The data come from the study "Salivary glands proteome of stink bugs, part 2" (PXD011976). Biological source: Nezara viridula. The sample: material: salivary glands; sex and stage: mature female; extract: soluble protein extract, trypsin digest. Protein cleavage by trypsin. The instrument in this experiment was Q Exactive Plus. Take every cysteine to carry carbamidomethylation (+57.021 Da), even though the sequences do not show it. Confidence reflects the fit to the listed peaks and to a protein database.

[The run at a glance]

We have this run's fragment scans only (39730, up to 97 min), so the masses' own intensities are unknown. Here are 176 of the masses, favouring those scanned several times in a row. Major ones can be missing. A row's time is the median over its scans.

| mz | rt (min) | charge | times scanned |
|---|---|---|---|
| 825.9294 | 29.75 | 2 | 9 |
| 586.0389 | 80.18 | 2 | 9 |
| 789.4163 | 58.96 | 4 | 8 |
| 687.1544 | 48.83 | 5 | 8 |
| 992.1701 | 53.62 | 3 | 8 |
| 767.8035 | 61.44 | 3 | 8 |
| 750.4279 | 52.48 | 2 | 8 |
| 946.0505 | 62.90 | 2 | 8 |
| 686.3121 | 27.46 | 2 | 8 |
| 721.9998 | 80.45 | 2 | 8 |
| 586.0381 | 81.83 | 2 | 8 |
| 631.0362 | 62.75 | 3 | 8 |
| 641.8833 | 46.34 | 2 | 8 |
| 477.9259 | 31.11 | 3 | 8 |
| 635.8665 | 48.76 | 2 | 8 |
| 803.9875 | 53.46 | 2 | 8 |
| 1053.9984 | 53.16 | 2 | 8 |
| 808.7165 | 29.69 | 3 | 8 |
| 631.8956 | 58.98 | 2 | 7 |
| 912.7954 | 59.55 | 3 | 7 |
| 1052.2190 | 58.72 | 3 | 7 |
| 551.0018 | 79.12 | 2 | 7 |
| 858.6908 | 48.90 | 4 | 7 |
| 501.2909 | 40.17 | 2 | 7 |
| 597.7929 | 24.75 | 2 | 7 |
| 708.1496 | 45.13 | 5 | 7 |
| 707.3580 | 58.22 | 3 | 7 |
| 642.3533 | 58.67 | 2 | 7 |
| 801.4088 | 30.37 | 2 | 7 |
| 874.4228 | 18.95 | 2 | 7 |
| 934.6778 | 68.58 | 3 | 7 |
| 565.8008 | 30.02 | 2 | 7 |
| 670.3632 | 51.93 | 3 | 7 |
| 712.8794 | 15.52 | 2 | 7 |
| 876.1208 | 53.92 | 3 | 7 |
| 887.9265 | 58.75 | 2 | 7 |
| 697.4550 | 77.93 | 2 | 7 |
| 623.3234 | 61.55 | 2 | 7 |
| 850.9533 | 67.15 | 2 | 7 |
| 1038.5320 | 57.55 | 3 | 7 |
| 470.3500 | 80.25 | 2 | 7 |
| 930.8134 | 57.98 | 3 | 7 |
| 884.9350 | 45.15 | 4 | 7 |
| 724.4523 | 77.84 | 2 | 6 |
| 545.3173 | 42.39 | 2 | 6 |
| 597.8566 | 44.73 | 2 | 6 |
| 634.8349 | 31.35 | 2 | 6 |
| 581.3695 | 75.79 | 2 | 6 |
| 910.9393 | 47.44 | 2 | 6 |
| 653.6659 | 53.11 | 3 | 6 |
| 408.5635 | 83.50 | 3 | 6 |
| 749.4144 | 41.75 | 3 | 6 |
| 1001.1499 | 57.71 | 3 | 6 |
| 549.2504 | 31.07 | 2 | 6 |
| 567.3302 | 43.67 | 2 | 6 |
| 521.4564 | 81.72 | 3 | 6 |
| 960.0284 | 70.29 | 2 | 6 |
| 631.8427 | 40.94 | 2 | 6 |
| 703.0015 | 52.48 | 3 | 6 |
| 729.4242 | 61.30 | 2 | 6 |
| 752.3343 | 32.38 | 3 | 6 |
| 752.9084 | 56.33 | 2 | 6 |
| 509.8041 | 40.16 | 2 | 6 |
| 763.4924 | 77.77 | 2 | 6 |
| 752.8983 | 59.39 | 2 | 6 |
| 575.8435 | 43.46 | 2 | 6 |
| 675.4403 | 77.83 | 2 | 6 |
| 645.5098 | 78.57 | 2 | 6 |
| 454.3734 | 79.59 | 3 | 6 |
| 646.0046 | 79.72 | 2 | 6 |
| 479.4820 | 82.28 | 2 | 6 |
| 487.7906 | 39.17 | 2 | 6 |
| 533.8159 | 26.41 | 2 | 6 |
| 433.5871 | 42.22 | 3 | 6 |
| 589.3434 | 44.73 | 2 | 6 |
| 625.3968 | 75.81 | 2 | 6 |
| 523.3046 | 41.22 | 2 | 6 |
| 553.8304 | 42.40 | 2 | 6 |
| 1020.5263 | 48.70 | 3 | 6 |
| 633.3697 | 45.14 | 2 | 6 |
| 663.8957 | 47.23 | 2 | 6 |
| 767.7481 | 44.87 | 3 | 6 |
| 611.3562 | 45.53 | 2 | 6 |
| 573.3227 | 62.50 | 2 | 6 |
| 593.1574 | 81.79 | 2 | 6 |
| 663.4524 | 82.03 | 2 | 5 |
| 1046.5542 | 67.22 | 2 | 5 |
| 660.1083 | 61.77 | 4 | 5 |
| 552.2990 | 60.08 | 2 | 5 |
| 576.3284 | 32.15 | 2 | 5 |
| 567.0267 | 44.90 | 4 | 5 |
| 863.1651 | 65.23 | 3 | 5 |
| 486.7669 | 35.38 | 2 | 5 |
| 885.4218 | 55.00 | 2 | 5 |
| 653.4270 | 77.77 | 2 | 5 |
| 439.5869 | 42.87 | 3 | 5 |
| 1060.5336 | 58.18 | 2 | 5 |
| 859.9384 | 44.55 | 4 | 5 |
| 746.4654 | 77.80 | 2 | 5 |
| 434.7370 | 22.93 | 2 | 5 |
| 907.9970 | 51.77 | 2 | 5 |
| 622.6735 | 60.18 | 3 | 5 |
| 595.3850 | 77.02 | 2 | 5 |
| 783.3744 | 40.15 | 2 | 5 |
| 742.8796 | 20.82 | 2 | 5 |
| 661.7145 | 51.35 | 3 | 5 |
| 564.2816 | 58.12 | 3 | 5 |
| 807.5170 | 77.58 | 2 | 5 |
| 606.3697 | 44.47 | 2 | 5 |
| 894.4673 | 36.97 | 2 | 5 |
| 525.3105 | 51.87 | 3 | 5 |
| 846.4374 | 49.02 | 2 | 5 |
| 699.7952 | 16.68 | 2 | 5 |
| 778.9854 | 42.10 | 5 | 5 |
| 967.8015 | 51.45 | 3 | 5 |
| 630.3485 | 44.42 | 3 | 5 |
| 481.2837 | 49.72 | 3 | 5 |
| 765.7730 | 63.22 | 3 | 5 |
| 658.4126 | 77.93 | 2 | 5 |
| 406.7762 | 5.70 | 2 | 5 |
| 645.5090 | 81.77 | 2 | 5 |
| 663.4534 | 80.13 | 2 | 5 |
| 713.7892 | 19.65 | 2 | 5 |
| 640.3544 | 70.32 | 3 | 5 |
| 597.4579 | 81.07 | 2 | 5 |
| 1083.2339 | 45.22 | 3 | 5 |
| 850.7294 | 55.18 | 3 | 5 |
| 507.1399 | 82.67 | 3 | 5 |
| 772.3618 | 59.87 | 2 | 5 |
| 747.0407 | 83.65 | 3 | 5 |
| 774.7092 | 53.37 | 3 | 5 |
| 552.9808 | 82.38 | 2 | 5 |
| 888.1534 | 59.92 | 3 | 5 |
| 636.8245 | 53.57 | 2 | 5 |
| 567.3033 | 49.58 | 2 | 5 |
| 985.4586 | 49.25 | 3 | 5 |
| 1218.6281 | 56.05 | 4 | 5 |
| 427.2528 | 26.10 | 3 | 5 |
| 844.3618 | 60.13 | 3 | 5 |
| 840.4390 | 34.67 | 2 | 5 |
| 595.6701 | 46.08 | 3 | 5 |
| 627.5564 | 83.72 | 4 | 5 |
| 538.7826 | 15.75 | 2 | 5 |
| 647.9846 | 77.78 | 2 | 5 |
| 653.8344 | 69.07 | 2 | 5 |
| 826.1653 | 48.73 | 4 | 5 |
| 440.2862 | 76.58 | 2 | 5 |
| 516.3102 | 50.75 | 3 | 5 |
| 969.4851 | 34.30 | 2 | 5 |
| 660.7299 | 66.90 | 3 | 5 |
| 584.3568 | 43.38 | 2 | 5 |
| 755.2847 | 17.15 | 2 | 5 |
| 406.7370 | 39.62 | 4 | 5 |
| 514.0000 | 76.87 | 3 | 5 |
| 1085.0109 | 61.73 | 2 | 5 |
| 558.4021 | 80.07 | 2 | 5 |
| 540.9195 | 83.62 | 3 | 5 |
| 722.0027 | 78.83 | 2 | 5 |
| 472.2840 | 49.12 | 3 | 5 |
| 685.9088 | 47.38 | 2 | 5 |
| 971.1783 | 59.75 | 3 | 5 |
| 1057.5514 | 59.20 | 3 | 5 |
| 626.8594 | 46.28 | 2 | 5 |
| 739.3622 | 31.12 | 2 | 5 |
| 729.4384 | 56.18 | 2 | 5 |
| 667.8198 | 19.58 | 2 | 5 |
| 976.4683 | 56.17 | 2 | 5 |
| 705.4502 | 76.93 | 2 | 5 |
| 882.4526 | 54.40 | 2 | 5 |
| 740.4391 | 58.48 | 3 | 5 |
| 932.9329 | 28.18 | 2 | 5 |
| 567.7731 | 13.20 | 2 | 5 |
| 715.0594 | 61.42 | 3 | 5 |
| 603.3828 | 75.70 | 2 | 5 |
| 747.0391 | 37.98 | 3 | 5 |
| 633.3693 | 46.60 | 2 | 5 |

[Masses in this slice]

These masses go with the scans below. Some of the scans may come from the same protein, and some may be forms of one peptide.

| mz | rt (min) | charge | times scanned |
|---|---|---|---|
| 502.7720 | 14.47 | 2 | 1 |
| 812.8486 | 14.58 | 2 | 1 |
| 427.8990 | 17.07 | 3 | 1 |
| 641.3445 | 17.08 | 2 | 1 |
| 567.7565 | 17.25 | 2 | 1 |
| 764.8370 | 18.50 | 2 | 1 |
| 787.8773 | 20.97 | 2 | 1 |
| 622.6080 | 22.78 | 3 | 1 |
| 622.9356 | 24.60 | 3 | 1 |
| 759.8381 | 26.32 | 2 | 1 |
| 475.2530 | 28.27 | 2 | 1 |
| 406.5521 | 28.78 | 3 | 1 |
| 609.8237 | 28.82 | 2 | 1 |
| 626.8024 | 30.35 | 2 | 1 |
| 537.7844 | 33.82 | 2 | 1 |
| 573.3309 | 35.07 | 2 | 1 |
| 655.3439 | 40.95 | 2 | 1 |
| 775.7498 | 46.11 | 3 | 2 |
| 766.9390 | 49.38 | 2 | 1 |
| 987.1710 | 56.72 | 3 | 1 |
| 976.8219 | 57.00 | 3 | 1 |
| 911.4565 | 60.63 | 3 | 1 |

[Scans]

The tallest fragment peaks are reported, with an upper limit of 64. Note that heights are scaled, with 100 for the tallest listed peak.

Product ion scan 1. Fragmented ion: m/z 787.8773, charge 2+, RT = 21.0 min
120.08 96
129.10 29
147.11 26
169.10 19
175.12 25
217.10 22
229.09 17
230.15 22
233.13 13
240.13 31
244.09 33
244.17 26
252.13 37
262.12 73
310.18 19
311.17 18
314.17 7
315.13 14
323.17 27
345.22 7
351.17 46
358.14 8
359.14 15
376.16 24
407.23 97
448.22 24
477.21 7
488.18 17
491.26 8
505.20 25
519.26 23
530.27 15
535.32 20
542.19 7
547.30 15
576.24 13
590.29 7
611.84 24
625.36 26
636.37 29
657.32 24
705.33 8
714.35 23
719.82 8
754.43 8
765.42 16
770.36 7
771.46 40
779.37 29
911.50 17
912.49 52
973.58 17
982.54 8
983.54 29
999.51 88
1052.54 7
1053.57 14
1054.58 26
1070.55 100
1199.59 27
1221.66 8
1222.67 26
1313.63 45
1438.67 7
Best match: FNNEASFETKPYK
Probability correct: 99%
Source protein: Pyruvate dehydrogenase E1 component subunit alpha (NEZAVI_LOCUS13972, A0A9P0MVI2)
Explained peaks: 147.11 [y1], 310.18 [y2], 407.23 [y3], 535.32 [y4], 636.37 [y5], 765.42 [y6], 912.49 [y7], 999.51 [y8], 1070.55 [y9], 1199.59 [y10], 1313.63 [y11], 657.32 [y11++], 714.35 [y12++], 262.12 [b2], 376.16 [b3], 505.20 [b4], 576.24 [b5], 129.10 [y1-H2O], 1052.54 [y9-H2O], 359.14 [b3-NH3], 488.18 [b4-NH3], 779.37 [p-NH3++], 229.09 [internal NN], 230.15 [internal TK], 244.09 [internal NE], 315.13 [internal NEA], 358.14 [internal NNE], 120.08 [Imm-F]

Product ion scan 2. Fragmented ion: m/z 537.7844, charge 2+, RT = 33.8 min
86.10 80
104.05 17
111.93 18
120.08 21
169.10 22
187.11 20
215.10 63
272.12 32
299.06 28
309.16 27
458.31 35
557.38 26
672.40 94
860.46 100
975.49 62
Best match: VDGMDVLAVR
Probability correct: 99%
Source protein: Pyruvate dehydrogenase E1 component subunit alpha (NEZAVI_LOCUS13972, A0A9P0MVI2)
Explained peaks: 458.31 [y4], 557.38 [y5], 672.40 [y6], 860.46 [y8], 975.49 [y9], 215.10 [b2], 272.12 [b3], 187.11 [a2], 86.10 [Imm-L/I], 104.05 [Imm-M]

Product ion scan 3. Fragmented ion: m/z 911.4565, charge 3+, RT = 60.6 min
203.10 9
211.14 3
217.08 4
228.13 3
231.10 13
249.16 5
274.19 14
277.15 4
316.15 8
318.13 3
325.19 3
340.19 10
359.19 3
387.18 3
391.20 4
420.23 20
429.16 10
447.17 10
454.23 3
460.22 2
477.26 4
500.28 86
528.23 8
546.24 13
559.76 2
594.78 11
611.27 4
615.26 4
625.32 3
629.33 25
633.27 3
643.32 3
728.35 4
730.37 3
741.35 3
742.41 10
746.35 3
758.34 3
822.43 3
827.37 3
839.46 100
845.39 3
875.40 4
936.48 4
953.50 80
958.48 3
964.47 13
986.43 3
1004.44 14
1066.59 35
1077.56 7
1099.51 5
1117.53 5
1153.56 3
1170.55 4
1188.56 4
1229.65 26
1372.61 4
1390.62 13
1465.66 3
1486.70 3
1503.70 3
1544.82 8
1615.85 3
Best match: TESEVSIEELASDIYINPLEPEVR
Probability correct: 99%
Source protein: Pyruvate dehydrogenase E1 component subunit alpha (NEZAVI_LOCUS13972, A0A9P0MVI2)
Explained peaks: 274.19 [y2], 500.28 [y4], 629.33 [y5], 742.41 [y6], 839.46 [y7], 420.23 [y7++], 953.50 [y8], 477.26 [y8++], 1066.59 [y9], 1229.65 [y10], 231.10 [b2], 318.13 [b3], 447.17 [b4], 546.24 [b5], 633.27 [b6], 746.35 [b7], 875.40 [b8], 1004.44 [b9], 1117.53 [b10], 1188.56 [b11], 1390.62 [b13], 1503.70 [b14], 822.43 [y7-NH3], 936.48 [y8-NH3], 429.16 [b4-H2O], 528.23 [b5-H2O], 615.26 [b6-H2O], 728.35 [b7-H2O], 986.43 [b9-H2O], 1099.51 [b10-H2O], 1170.55 [b11-H2O], 1372.61 [b13-H2O], 203.10 [a2], 211.14 [internal PL], 217.08 [internal ES], 228.13 [internal IN], 249.16 [internal IY-CO], 277.15 [internal IY], 316.15 [internal SEV], 325.19 [internal INP], 340.19 [internal PLE], 387.18 [internal LASD], 391.20 [internal YIN]

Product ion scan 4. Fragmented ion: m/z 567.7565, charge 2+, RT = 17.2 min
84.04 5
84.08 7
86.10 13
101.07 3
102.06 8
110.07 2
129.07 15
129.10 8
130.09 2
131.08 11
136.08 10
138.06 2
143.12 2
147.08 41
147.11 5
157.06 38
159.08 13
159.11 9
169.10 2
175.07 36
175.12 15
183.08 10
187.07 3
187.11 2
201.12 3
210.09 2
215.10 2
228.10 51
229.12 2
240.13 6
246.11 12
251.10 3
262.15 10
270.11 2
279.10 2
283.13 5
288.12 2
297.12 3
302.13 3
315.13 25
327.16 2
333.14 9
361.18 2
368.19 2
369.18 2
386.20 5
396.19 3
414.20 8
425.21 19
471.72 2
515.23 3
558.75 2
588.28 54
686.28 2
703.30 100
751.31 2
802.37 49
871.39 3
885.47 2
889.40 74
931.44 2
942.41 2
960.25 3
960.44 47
Best match: SSASVDYYSR
Probability correct: 99%
Source protein: Pyruvate dehydrogenase E1 component subunit alpha (NEZAVI_LOCUS13972, A0A9P0MVI2)
Explained peaks: 175.12 [y1], 262.15 [y2], 425.21 [y3], 588.28 [y4], 703.30 [y5], 802.37 [y6], 889.40 [y7], 960.44 [y8], 175.07 [b2], 246.11 [b3], 333.14 [b4], 686.28 [y5-NH3], 871.39 [y7-H2O], 471.72 [y8-H2O++], 515.23 [y9-H2O++], 157.06 [b2-H2O], 228.10 [b3-H2O], 315.13 [b4-H2O], 414.20 [b5-H2O], 147.08 [a2], 558.75 [p-H2O++], 131.08 [internal SA-CO], 159.08 [internal SA], 159.11 [internal SV-CO], 169.10 [internal SV-H2O], 187.11 [internal SV], 215.10 [internal VD], 251.10 [internal YS], 279.10 [internal DY], 302.13 [internal SVD], 136.08 [Imm-Y]

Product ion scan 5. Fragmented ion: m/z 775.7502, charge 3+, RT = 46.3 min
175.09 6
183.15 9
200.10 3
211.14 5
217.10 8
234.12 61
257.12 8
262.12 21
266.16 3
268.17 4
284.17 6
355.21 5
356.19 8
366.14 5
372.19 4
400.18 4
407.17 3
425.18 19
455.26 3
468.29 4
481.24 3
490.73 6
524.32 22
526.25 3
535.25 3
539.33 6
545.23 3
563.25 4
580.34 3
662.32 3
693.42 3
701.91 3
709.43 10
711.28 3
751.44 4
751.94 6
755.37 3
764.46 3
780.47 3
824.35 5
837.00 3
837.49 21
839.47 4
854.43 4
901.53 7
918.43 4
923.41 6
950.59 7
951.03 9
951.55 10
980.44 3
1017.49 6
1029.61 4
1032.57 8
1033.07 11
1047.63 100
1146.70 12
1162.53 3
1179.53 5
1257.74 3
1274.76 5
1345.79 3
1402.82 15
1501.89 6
Best match: NFYGGN(+0.98)GIVGAQVPLGAGIALAHK
Probability correct: 90%
Source protein: Pyruvate dehydrogenase E1 component subunit alpha (NEZAVI_LOCUS13972, A0A9P0MVI2)
Explained peaks: 284.17 [y2], 355.21 [y3], 468.29 [y4], 539.33 [y5], 709.43 [y7], 780.47 [y8], 837.49 [y9], 950.59 [y10], 1047.63 [y11], 524.32 [y11++], 1146.70 [y12], 1274.76 [y13], 1345.79 [y14], 1402.82 [y15], 701.91 [y15++], 1501.89 [y16], 751.44 [y16++], 951.03 [y21++], 1032.57 [y22++], 262.12 [b2], 425.18 [b3], 711.28 [b7], 824.35 [b8], 980.44 [b10], 1179.53 [b12], 266.16 [y2-H2O], 1257.74 [y13-NH3], 407.17 [b3-H2O], 1162.53 [b12-NH3], 234.12 [a2], 183.15 [internal PL-CO], 200.10 [internal AQ], 211.14 [internal PL], 257.12 [internal GAQ], 268.17 [internal PLG], 356.19 [internal VGAQ], 751.94 [y16++ M+1], 1033.07 [y22++ M+1]

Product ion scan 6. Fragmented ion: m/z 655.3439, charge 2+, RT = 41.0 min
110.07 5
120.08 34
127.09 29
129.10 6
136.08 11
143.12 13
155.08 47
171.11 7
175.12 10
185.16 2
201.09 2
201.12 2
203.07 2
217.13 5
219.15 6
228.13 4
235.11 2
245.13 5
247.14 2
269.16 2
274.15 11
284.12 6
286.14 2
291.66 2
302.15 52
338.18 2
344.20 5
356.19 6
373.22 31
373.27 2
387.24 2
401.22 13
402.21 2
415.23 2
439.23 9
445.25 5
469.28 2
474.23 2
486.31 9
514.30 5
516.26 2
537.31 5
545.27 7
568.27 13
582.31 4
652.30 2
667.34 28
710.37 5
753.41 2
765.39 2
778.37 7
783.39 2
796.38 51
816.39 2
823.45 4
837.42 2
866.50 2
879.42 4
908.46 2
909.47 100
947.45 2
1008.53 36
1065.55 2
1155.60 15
Best match: GPFVLEVETYR
Probability correct: 99%
Source protein: Pyruvate dehydrogenase E1 component subunit alpha (NEZAVI_LOCUS13972, A0A9P0MVI2)
Explained peaks: 175.12 [y1], 338.18 [y2], 439.23 [y3], 568.27 [y4], 667.34 [y5], 796.38 [y6], 909.47 [y7], 1008.53 [y8], 1155.60 [y9], 155.08 [b2], 302.15 [b3], 401.22 [b4], 514.30 [b5], 778.37 [y6-H2O], 127.09 [a2], 274.15 [a3], 373.22 [a4], 486.31 [a5], 217.13 [internal PF-CO], 219.15 [internal FV-CO], 245.13 [internal PF], 247.14 [internal FV], 344.20 [internal PFV], 120.08 [Imm-F], 136.08 [Imm-Y]
Likely co-fragmented peptide: VADFGDRVEDSTFLNQLQHGVNR (4+, m/z 655.07): 171.11 [b2], 286.14 [b3], 445.25 [y4], 582.31 [y5], 710.37 [y6], 823.45 [y7], 1065.55 [y9]

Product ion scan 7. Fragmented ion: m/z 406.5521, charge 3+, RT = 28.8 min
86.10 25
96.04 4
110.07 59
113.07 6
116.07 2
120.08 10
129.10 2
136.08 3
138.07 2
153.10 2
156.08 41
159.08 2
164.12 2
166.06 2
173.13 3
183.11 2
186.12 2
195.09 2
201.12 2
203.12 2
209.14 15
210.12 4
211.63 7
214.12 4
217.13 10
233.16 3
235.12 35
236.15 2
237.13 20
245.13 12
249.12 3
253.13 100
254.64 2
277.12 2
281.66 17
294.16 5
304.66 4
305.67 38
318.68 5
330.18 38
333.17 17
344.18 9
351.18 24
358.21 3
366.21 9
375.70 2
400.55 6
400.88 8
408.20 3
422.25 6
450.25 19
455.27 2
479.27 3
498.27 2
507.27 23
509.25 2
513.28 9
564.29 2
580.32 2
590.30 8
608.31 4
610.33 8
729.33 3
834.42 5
Best match: HVNVGTPFIPH
Probability correct: 99%
Source protein: Pyruvate dehydrogenase E1 component subunit alpha (NEZAVI_LOCUS13972, A0A9P0MVI2)
Explained peaks: 156.08 [y1], 253.13 [y2], 366.21 [y3], 513.28 [y4], 610.33 [y5], 305.67 [y5++], 237.13 [b2], 351.18 [b3], 450.25 [b4], 507.27 [b5], 608.31 [b6], 304.66 [b6++], 138.07 [y1-H2O], 235.12 [y2-H2O], 375.70 [y7-H2O++], 333.17 [b3-H2O], 590.30 [b6-H2O], 344.18 [b7-H2O++], 834.42 [b8-H2O], 209.14 [a2], 422.25 [a4], 479.27 [a5], 580.32 [a6], 400.55 [p-H2O+++], 159.08 [internal GT], 186.12 [internal VN-CO], 214.12 [internal VN], 217.13 [internal PF-CO], 245.13 [internal PF], 358.21 [internal PFI], 455.27 [internal PFIP], 86.10 [Imm-L/I], 110.07 [Imm-H], 120.08 [Imm-F], 400.88 [p-H2O+++ M+1]

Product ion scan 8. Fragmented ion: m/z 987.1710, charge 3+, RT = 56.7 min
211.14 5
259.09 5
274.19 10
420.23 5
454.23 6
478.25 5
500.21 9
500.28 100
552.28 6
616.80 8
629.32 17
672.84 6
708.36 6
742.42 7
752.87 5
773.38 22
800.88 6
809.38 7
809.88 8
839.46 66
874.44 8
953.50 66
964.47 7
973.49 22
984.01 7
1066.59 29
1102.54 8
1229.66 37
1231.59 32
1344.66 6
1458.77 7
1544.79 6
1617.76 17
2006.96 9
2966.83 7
Relative to scan 3, the neutral mass is about 227.14 Da heavier. Recurring here: that scan's y4, y5, y6, y7, y7++, y8, y9 and y10. Moved by the same mass: scan 3's b5 to 773.38 (b7 here), b7 to 973.49 (b9 here), b8 to 1102.54 (b10 here), b9 to 1231.59 (b11 here), b10 to 1344.66 (b12 here).
Best match: ARTESEVSIEELASDIYINPLEPEVR
Probability correct: 99%
Source protein: Pyruvate dehydrogenase E1 component subunit alpha (NEZAVI_LOCUS13972, A0A9P0MVI2)
Explained peaks: 274.19 [y2], 500.28 [y4], 629.32 [y5], 742.42 [y6], 839.46 [y7], 420.23 [y7++], 953.50 [y8], 1066.59 [y9], 1229.66 [y10], 1544.79 [y13], 773.38 [b7], 973.49 [b9], 1102.54 [b10], 1231.59 [b11], 1344.66 [b12], 672.84 [b12++], 708.36 [b13++], 1617.76 [b15], 809.38 [b15++], 2006.96 [b18], 478.25 [b9-H2O++], 800.88 [b15-NH3++], 211.14 [internal PL], 259.09 [internal EE], 454.23 [internal NPLE], 809.88 [b15++ M+1]

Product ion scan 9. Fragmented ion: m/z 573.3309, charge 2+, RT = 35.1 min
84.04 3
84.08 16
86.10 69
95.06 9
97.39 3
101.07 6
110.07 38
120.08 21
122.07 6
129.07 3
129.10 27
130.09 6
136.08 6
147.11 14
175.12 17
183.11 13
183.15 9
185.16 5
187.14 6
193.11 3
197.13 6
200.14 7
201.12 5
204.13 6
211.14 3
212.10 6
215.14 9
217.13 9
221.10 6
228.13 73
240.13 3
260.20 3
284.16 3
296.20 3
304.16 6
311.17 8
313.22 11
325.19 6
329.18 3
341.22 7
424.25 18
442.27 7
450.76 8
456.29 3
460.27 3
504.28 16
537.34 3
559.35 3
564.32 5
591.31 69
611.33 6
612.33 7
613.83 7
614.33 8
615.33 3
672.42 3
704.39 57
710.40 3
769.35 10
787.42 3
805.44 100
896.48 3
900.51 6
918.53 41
Best match: AGVLTISSLER
Probability correct: 99%
Source protein: Uncharacterized protein (NEZAVI_LOCUS3067, A0A9P0GY89)
Explained peaks: 175.12 [y1], 304.16 [y2], 504.28 [y4], 591.31 [y5], 704.39 [y6], 805.44 [y7], 918.53 [y8], 129.07 [b2], 228.13 [b3], 341.22 [b4], 442.27 [b5], 900.51 [y8-H2O], 450.76 [y8-H2O++], 424.25 [b5-H2O], 537.34 [b6-H2O], 101.07 [a2], 200.14 [a3], 313.22 [a4], 564.32 [p-H2O++], 183.11 [internal IS-H2O], 187.14 [internal LT-CO], 197.13 [internal LT-H2O], 201.12 [internal IS], 215.14 [internal LT], 84.04 [Imm-E-H2O], 86.10 [Imm-L/I]

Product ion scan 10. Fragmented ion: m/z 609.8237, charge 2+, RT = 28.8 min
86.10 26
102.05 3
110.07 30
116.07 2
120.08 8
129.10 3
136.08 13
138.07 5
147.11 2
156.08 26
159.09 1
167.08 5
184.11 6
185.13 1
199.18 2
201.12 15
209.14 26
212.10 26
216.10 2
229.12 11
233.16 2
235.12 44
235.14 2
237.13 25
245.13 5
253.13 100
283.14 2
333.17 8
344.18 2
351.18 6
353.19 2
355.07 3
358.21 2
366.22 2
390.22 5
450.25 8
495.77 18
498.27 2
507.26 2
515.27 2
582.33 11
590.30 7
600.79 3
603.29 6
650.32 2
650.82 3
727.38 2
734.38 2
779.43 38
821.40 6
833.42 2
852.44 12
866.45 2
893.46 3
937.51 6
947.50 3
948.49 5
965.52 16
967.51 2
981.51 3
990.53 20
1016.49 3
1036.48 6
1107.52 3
Best match: HVNVGTPFIPH as its M+1 isotope
Probability correct: 99%
Source protein: Pyruvate dehydrogenase E1 component subunit alpha (NEZAVI_LOCUS13972, A0A9P0MVI2)
Explained peaks: 156.08 [y1], 253.13 [y2], 366.22 [y3], 981.51 [y9], 237.13 [b2], 351.18 [b3], 450.25 [b4], 507.26 [b5], 353.19 [b7++], 852.44 [b8], 965.52 [b9], 138.07 [y1-H2O], 235.12 [y2-H2O], 333.17 [b3-H2O], 590.30 [b6-H2O], 344.18 [b7-H2O++], 947.50 [b9-H2O], 948.49 [b9-NH3], 209.14 [a2], 245.13 [internal PF], 358.21 [internal PFI], 86.10 [Imm-L/I], 110.07 [Imm-H], 120.08 [Imm-F]

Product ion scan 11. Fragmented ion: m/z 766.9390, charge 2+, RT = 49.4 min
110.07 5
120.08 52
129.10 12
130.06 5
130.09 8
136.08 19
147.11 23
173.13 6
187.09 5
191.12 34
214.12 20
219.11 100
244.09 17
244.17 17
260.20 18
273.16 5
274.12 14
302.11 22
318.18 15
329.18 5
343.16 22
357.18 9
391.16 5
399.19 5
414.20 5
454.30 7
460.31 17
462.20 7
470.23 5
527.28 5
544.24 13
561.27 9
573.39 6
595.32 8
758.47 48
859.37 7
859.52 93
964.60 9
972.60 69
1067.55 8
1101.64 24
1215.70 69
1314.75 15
Best match: FAVNEITGQLSILK
Probability correct: 99%
Source protein: Uncharacterized protein (NEZAVI_LOCUS3067, A0A9P0GY89)
Explained peaks: 147.11 [y1], 260.20 [y2], 460.31 [y4], 573.39 [y5], 758.47 [y7], 859.52 [y8], 972.60 [y9], 1101.64 [y10], 1215.70 [y11], 1314.75 [y12], 219.11 [b2], 318.18 [b3], 561.27 [b5], 129.10 [y1-H2O], 130.09 [y1-NH3], 544.24 [b5-NH3], 191.12 [a2], 214.12 [internal VN], 244.09 [internal NE], 329.18 [internal QLS], 343.16 [internal VNE], 357.18 [internal NEI], 414.20 [internal AVNE], 120.08 [Imm-F]

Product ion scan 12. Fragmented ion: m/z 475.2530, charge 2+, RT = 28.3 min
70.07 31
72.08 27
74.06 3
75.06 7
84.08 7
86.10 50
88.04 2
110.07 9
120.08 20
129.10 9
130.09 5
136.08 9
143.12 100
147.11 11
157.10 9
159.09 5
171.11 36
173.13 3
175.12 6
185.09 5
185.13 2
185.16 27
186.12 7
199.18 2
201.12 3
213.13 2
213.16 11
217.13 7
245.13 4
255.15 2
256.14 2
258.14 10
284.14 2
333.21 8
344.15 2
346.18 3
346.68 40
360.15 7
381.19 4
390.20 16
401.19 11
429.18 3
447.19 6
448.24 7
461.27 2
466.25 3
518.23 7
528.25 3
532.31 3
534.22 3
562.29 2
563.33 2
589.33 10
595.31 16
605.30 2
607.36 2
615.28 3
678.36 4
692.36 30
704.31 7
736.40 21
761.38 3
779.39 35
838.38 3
Best match: GISPFDSVK
Probability correct: 99%
Source protein: Pyruvate dehydrogenase E1 component subunit alpha (NEZAVI_LOCUS13972, A0A9P0MVI2)
Explained peaks: 147.11 [y1], 333.21 [y3], 448.24 [y4], 595.31 [y5], 692.36 [y6], 346.68 [y6++], 779.39 [y7], 390.20 [y7++], 171.11 [b2], 258.14 [b3], 129.10 [y1-H2O], 130.09 [y1-NH3], 761.38 [y7-H2O], 381.19 [y7-H2O++], 143.12 [a2], 466.25 [p-H2O++], 157.10 [internal SP-CO], 173.13 [internal IS-CO], 185.09 [internal SP], 201.12 [internal IS], 217.13 [internal PF-CO], 245.13 [internal PF], 360.15 [internal PFD], 447.19 [internal SPFD], 70.07 [Imm-P], 72.08 [Imm-V], 84.08 [Imm-K-NH3], 86.10 [Imm-L/I], 88.04 [Imm-D], 120.08 [Imm-F]

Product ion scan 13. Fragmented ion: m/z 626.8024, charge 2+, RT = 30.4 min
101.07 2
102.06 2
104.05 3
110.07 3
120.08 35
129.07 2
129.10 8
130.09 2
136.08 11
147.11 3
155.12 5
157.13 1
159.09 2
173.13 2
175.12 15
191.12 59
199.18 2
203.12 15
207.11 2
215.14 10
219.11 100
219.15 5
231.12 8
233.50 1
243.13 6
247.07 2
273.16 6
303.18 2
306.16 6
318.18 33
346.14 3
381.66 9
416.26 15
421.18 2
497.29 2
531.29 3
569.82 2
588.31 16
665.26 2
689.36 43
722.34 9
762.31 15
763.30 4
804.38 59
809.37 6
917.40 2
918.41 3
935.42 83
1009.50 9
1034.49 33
Best match: AFVMDTGDLQR
Probability correct: 99%
Source protein: Uncharacterized protein (NEZAVI_LOCUS3067, A0A9P0GY89)
Explained peaks: 175.12 [y1], 303.18 [y2], 416.26 [y3], 531.29 [y4], 588.31 [y5], 689.36 [y6], 804.38 [y7], 935.42 [y8], 1034.49 [y9], 219.11 [b2], 318.18 [b3], 918.41 [y8-NH3], 191.12 [a2], 203.12 [internal VM-CO], 231.12 [internal VM], 247.07 [internal MD], 346.14 [internal VMD], 101.07 [Imm-Q], 104.05 [Imm-M], 120.08 [Imm-F]

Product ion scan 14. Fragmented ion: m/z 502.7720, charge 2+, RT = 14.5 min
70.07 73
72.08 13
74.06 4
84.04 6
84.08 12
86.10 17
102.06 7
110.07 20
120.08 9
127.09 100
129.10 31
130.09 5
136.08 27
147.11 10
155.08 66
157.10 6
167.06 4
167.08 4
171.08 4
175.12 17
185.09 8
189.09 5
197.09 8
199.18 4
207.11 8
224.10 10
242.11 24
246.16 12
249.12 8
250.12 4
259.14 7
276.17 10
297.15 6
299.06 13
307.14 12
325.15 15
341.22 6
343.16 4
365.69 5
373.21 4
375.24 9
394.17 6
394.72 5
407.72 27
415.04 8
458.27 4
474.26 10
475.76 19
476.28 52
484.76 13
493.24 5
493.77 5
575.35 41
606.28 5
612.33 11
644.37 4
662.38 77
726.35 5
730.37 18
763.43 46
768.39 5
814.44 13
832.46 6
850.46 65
Best match: GPSTSVTVTR
Probability correct: 99%
Source protein: Pyruvate dehydrogenase E1 component subunit alpha (NEZAVI_LOCUS13972, A0A9P0MVI2)
Explained peaks: 175.12 [y1], 276.17 [y2], 375.24 [y3], 476.28 [y4], 575.35 [y5], 662.38 [y6], 763.43 [y7], 850.46 [y8], 474.26 [y9++], 155.08 [b2], 242.11 [b3], 343.16 [b4], 259.14 [y2-NH3], 458.27 [y4-H2O], 644.37 [y6-H2O], 373.21 [y7-H2O++], 832.46 [y8-H2O], 224.10 [b3-H2O], 325.15 [b4-H2O], 127.09 [a2], 493.77 [p-H2O++], 157.10 [internal PS-CO], 167.08 [internal PS-H2O], 171.08 [internal ST-H2O], 185.09 [internal PS], 189.09 [internal ST], 70.07 [Imm-P], 72.08 [Imm-V], 74.06 [Imm-T]

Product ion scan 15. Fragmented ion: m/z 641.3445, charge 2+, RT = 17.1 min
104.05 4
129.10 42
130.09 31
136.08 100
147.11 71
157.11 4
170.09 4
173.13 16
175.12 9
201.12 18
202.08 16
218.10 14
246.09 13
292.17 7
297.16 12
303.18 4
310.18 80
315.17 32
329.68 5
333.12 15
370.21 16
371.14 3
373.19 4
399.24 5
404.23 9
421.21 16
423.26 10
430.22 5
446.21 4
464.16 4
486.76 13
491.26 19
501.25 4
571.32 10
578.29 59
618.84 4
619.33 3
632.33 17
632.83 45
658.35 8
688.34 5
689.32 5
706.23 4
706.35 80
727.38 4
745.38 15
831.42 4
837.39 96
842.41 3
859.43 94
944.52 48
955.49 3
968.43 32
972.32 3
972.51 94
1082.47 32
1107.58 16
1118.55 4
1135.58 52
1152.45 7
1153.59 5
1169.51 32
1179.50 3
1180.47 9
Best match: RLETASSNLYK
Probability correct: 99%
Source protein: Pyruvate dehydrogenase E1 component subunit alpha (NEZAVI_LOCUS13972, A0A9P0MVI2)
Explained peaks: 147.11 [y1], 310.18 [y2], 423.26 [y3], 399.24 [b3], 571.32 [b5], 658.35 [b6], 329.68 [b6++], 745.38 [b7], 859.43 [b8], 430.22 [b8++], 972.51 [b9], 486.76 [b9++], 1135.58 [b10], 129.10 [y1-H2O], 130.09 [y1-NH3], 292.17 [y2-H2O], 1107.58 [y10-H2O], 727.38 [b7-H2O], 842.41 [b8-NH3], 421.21 [b8-H2O++], 955.49 [b9-NH3], 1118.55 [b10-NH3], 944.52 [a9], 632.33 [p-H2O++], 632.83 [p-NH3++], 202.08 [internal SN], 136.08 [Imm-Y]
Likely co-fragmented peptide: ISNMMQSSTQR (2+, m/z 641.80): 175.12 [y1], 201.12 [b2], 303.18 [y2], 315.17 [b3], 404.23 [y3], 446.21 [b4], 491.26 [y4], 578.29 [y5], 706.35 [y6], 837.39 [y7], 968.43 [y8], 1082.47 [y9], 1169.51 [y10]

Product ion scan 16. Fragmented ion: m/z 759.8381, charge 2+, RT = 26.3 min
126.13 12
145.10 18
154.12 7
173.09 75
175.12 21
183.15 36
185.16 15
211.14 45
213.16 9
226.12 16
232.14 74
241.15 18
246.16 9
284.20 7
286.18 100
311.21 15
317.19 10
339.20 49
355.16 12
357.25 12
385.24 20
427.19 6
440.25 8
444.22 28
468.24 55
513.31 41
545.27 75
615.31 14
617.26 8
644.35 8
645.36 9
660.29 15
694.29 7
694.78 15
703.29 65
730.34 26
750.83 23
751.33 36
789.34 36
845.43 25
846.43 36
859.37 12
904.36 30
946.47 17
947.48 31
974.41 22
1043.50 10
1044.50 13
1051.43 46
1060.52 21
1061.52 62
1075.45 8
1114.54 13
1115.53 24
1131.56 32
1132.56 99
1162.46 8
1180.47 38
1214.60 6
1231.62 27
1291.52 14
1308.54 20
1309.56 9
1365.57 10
Best match: no peptide assigned

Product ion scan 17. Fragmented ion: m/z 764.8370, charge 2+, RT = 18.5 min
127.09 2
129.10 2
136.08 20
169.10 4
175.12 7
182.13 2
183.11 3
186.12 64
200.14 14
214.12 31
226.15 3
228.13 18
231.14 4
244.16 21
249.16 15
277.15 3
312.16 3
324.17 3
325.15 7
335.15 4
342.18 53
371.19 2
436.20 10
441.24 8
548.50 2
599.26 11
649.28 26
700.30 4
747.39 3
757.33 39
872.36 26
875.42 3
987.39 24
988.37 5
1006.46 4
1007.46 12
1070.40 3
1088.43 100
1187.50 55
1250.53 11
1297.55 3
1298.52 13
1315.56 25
Best match: NVQVTDDGTYTCR
Probability correct: 99%
Source protein: Uncharacterized protein (NEZAVI_LOCUS3067, A0A9P0GY89)
Explained peaks: 175.12 [y1], 335.15 [y2], 436.20 [y3], 599.26 [y4], 700.30 [y5], 757.33 [y6], 872.36 [y7], 987.39 [y8], 1088.43 [y9], 1187.50 [y10], 1315.56 [y11], 214.12 [b2], 342.18 [b3], 441.24 [b4], 1297.55 [y11-H2O], 1298.52 [y11-NH3], 649.28 [y11-H2O++], 324.17 [b3-H2O], 325.15 [b3-NH3], 186.12 [a2], 200.14 [internal VQ-CO], 228.13 [internal VQ], 136.08 [Imm-Y]

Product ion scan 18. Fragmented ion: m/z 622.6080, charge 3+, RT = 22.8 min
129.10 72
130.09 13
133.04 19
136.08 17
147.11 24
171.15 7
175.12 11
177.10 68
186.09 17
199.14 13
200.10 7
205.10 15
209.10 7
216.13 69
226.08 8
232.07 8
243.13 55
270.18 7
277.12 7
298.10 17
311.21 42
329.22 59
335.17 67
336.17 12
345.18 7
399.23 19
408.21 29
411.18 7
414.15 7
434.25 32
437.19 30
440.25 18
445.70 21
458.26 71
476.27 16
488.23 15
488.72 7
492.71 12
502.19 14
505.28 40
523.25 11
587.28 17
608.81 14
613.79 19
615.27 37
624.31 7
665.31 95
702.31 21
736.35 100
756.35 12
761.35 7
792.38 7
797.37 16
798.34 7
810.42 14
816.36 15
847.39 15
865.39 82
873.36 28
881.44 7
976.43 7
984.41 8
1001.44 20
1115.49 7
Best match: GFCHLSNGQEACAVGMK
Probability correct: 99%
Source protein: Pyruvate dehydrogenase E1 component subunit alpha (NEZAVI_LOCUS13972, A0A9P0MVI2)
Explained peaks: 147.11 [y1], 335.17 [y3], 434.25 [y4], 505.28 [y5], 665.31 [y6], 736.35 [y7], 865.39 [y8], 205.10 [b2], 502.19 [b4], 615.27 [b5], 702.31 [b6], 816.36 [b7], 873.36 [b8], 437.19 [b8++], 1001.44 [b9], 129.10 [y1-H2O], 130.09 [y1-NH3], 847.39 [y8-H2O], 976.43 [y9-NH3], 488.23 [y9-H2O++], 488.72 [y9-NH3++], 798.34 [b7-H2O], 984.41 [b9-NH3], 492.71 [b9-NH3++], 177.10 [a2], 186.09 [internal GQ], 232.07 [internal AC], 411.18 [internal CHL], 133.04 [Imm-C(cam)]

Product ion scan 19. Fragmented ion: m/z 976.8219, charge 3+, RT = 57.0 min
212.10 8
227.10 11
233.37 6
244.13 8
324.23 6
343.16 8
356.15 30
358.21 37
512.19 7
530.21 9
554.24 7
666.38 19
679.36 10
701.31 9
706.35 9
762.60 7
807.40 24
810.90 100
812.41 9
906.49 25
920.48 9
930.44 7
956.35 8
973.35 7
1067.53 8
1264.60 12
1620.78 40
Best match: SSPEEPIILNDLPPTEEFITSNFPNK
Probability correct: 90%
Source protein: Uncharacterized protein (NEZAVI_LOCUS3067, A0A9P0GY89)
Explained peaks: 358.21 [y3], 706.35 [y6], 807.40 [y7], 920.48 [y8], 1067.53 [y9], 1620.78 [y14], 810.90 [y14++], 530.21 [b5], 512.19 [b5-H2O], 244.13 [a3], 212.10 [internal PN], 227.10 [internal PE], 324.23 [internal PII], 343.16 [internal LND], 356.15 [internal PEE], 554.24 [internal PPTEE], 666.38 [internal PIILND], 679.36 [internal PEEPII], 701.31 [internal PPTEEF]

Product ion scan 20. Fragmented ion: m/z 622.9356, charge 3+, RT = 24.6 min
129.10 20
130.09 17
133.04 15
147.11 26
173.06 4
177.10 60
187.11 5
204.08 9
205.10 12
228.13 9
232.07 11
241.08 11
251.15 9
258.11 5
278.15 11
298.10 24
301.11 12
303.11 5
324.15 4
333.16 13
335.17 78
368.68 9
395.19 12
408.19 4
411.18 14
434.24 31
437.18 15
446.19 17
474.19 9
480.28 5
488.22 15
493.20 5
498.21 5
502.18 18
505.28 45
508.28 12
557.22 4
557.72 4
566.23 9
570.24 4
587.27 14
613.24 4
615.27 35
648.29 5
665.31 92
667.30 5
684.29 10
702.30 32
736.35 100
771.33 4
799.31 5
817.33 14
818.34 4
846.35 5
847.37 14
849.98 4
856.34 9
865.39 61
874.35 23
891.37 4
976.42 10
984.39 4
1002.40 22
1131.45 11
Against scan 18, this peptide measures about 0.98 Da heavier. Shared peaks include scan 18's b6, y1, y3, y4, y5, y6, y7 and y8. Shifted by that mass: scan 18's b7 to 817.33, b8 to 874.35, b9 to 1002.40.
Best match: GFCHLSN(+0.98)GQEACAVGMK
Probability correct: 99%
Source protein: Pyruvate dehydrogenase E1 component subunit alpha (NEZAVI_LOCUS13972, A0A9P0MVI2)
Explained peaks: 147.11 [y1], 278.15 [y2], 335.17 [y3], 434.24 [y4], 505.28 [y5], 665.31 [y6], 333.16 [y6++], 736.35 [y7], 368.68 [y7++], 865.39 [y8], 205.10 [b2], 502.18 [b4], 615.27 [b5], 702.30 [b6], 817.33 [b7], 874.35 [b8], 1002.40 [b9], 1131.45 [b10], 566.23 [b10++], 129.10 [y1-H2O], 130.09 [y1-NH3], 648.29 [y6-NH3], 847.37 [y8-H2O], 976.42 [y9-NH3], 488.22 [y9-H2O++], 684.29 [b6-H2O], 799.31 [b7-H2O], 856.34 [b8-H2O], 984.39 [b9-H2O], 493.20 [b9-NH3++], 557.22 [b10-H2O++], 557.72 [b10-NH3++], 177.10 [a2], 474.19 [a4], 587.27 [a5], 846.35 [a8], 173.06 [internal N(+0.98)G], 204.08 [internal AC-CO], 228.13 [internal AVG], 232.07 [internal AC], 251.15 [internal HL], 258.11 [internal QE], 298.10 [internal CH], 301.11 [internal N(+0.98)GQ], 303.11 [internal ACA], 411.18 [internal CHL], 498.21 [internal CHLS], 133.04 [Imm-C(cam)]

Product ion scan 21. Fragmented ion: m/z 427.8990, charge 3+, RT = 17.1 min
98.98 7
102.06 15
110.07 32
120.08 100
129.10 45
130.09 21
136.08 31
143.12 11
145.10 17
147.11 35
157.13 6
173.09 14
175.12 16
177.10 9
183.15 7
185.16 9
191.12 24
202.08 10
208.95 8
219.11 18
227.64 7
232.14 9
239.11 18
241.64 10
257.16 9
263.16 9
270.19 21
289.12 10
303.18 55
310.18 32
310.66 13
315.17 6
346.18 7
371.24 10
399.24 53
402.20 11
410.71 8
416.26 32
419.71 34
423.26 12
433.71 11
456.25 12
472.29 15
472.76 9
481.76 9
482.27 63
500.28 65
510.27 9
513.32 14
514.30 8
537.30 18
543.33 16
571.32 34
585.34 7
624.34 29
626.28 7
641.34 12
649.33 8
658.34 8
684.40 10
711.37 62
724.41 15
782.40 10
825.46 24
The same neutral mass as scan 15, at another charge and at about the same time. Shared peaks include scan 15's b3, b5, y1, y2 and y3.
Best match: RLETASSNLYK
Probability correct: 99%
Source protein: Pyruvate dehydrogenase E1 component subunit alpha (NEZAVI_LOCUS13972, A0A9P0MVI2)
Explained peaks: 147.11 [y1], 310.18 [y2], 423.26 [y3], 537.30 [y4], 624.34 [y5], 711.37 [y6], 782.40 [y7], 270.19 [b2], 399.24 [b3], 500.28 [b4], 571.32 [b5], 129.10 [y1-H2O], 130.09 [y1-NH3], 433.71 [y8-NH3++], 191.12 [b3-H2O++], 482.27 [b4-H2O], 241.64 [b4-H2O++], 371.24 [a3], 472.29 [a4], 543.33 [a5], 641.34 [p++], 145.10 [internal TA-CO], 173.09 [internal TA], 202.08 [internal SN], 289.12 [internal SSN], 315.17 [internal SNL], 402.20 [internal SSNL], 102.06 [Imm-E], 136.08 [Imm-Y]

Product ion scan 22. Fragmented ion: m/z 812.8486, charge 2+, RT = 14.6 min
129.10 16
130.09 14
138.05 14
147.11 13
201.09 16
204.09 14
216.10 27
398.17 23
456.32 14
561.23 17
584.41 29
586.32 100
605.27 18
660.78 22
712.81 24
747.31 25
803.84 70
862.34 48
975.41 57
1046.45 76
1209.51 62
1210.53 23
Best match: EASQYAIDHCTSDK
Probability correct: 99%
Source protein: Pyruvate dehydrogenase E1 component subunit alpha (NEZAVI_LOCUS13972, A0A9P0MVI2)
Explained peaks: 147.11 [y1], 747.31 [y6], 862.34 [y7], 975.41 [y8], 1046.45 [y9], 1209.51 [y10], 605.27 [y10++], 712.81 [y12++], 201.09 [b2], 129.10 [y1-H2O], 130.09 [y1-NH3], 660.78 [y11-NH3++], 398.17 [b4-H2O], 561.23 [b5-H2O], 803.84 [p-H2O++], 216.10 [internal SQ]

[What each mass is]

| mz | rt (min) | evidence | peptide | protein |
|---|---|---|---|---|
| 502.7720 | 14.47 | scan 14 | GPSTSVTVTR | Pyruvate dehydrogenase E1 component subunit alpha (A0A9P0MVI2) |
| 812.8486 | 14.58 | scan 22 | EASQYAIDHCTSDK | Pyruvate dehydrogenase E1 component subunit alpha (A0A9P0MVI2) |
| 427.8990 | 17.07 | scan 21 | RLETASSNLYK | Pyruvate dehydrogenase E1 component subunit alpha (A0A9P0MVI2) |
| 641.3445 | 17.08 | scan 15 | RLETASSNLYK | Pyruvate dehydrogenase E1 component subunit alpha (A0A9P0MVI2) |
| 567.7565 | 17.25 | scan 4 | SSASVDYYSR | Pyruvate dehydrogenase E1 component subunit alpha (A0A9P0MVI2) |
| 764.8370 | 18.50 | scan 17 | NVQVTDDGTYTCR | Uncharacterized protein (A0A9P0GY89) |
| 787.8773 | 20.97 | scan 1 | FNNEASFETKPYK | Pyruvate dehydrogenase E1 component subunit alpha (A0A9P0MVI2) |
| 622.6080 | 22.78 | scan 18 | GFCHLSNGQEACAVGMK | Pyruvate dehydrogenase E1 component subunit alpha (A0A9P0MVI2) |
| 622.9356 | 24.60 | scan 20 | GFCHLSN(+0.98)GQEACAVGMK | Pyruvate dehydrogenase E1 component subunit alpha (A0A9P0MVI2) |
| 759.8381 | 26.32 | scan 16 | unassigned | - |
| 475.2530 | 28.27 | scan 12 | GISPFDSVK | Pyruvate dehydrogenase E1 component subunit alpha (A0A9P0MVI2) |
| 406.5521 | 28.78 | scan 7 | HVNVGTPFIPH | Pyruvate dehydrogenase E1 component subunit alpha (A0A9P0MVI2) |
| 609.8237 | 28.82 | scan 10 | HVNVGTPFIPH as its M+1 isotope | Pyruvate dehydrogenase E1 component subunit alpha (A0A9P0MVI2) |
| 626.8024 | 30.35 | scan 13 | AFVMDTGDLQR | Uncharacterized protein (A0A9P0GY89) |
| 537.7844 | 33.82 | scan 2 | VDGMDVLAVR | Pyruvate dehydrogenase E1 component subunit alpha (A0A9P0MVI2) |
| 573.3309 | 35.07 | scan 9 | AGVLTISSLER | Uncharacterized protein (A0A9P0GY89) |
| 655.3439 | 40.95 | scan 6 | GPFVLEVETYR | Pyruvate dehydrogenase E1 component subunit alpha (A0A9P0MVI2) |
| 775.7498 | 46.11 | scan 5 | NFYGGN(+0.98)GIVGAQVPLGAGIALAHK | Pyruvate dehydrogenase E1 component subunit alpha (A0A9P0MVI2) |
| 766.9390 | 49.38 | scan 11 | FAVNEITGQLSILK | Uncharacterized protein (A0A9P0GY89) |
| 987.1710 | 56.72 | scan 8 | ARTESEVSIEELASDIYINPLEPEVR | Pyruvate dehydrogenase E1 component subunit alpha (A0A9P0MVI2) |
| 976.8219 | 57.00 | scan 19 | SSPEEPIILNDLPPTEEFITSNFPNK | Uncharacterized protein (A0A9P0GY89) |
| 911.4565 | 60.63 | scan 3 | TESEVSIEELASDIYINPLEPEVR | Pyruvate dehydrogenase E1 component subunit alpha (A0A9P0MVI2) |

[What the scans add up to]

- Scans 1, 2, 3, 4, 5, 6, 7, 8, 10, 12, 14, 15, 18, 20, 21 and 22: 13 peptides of Pyruvate dehydrogenase E1 component subunit alpha (NEZAVI_LOCUS13972, A0A9P0MVI2). These scans cover residues 36-48, 55-64, 79-89, 95-111, 165-188, 242-251, 260-294 and 359-404 of its 404 residues.
- Scans 9, 11, 13, 17 and 19: 5 peptides of Uncharacterized protein (NEZAVI_LOCUS3067, A0A9P0GY89). These scans cover residues 213-236, 297-310, 407-417 and 637-662 of its 912 residues.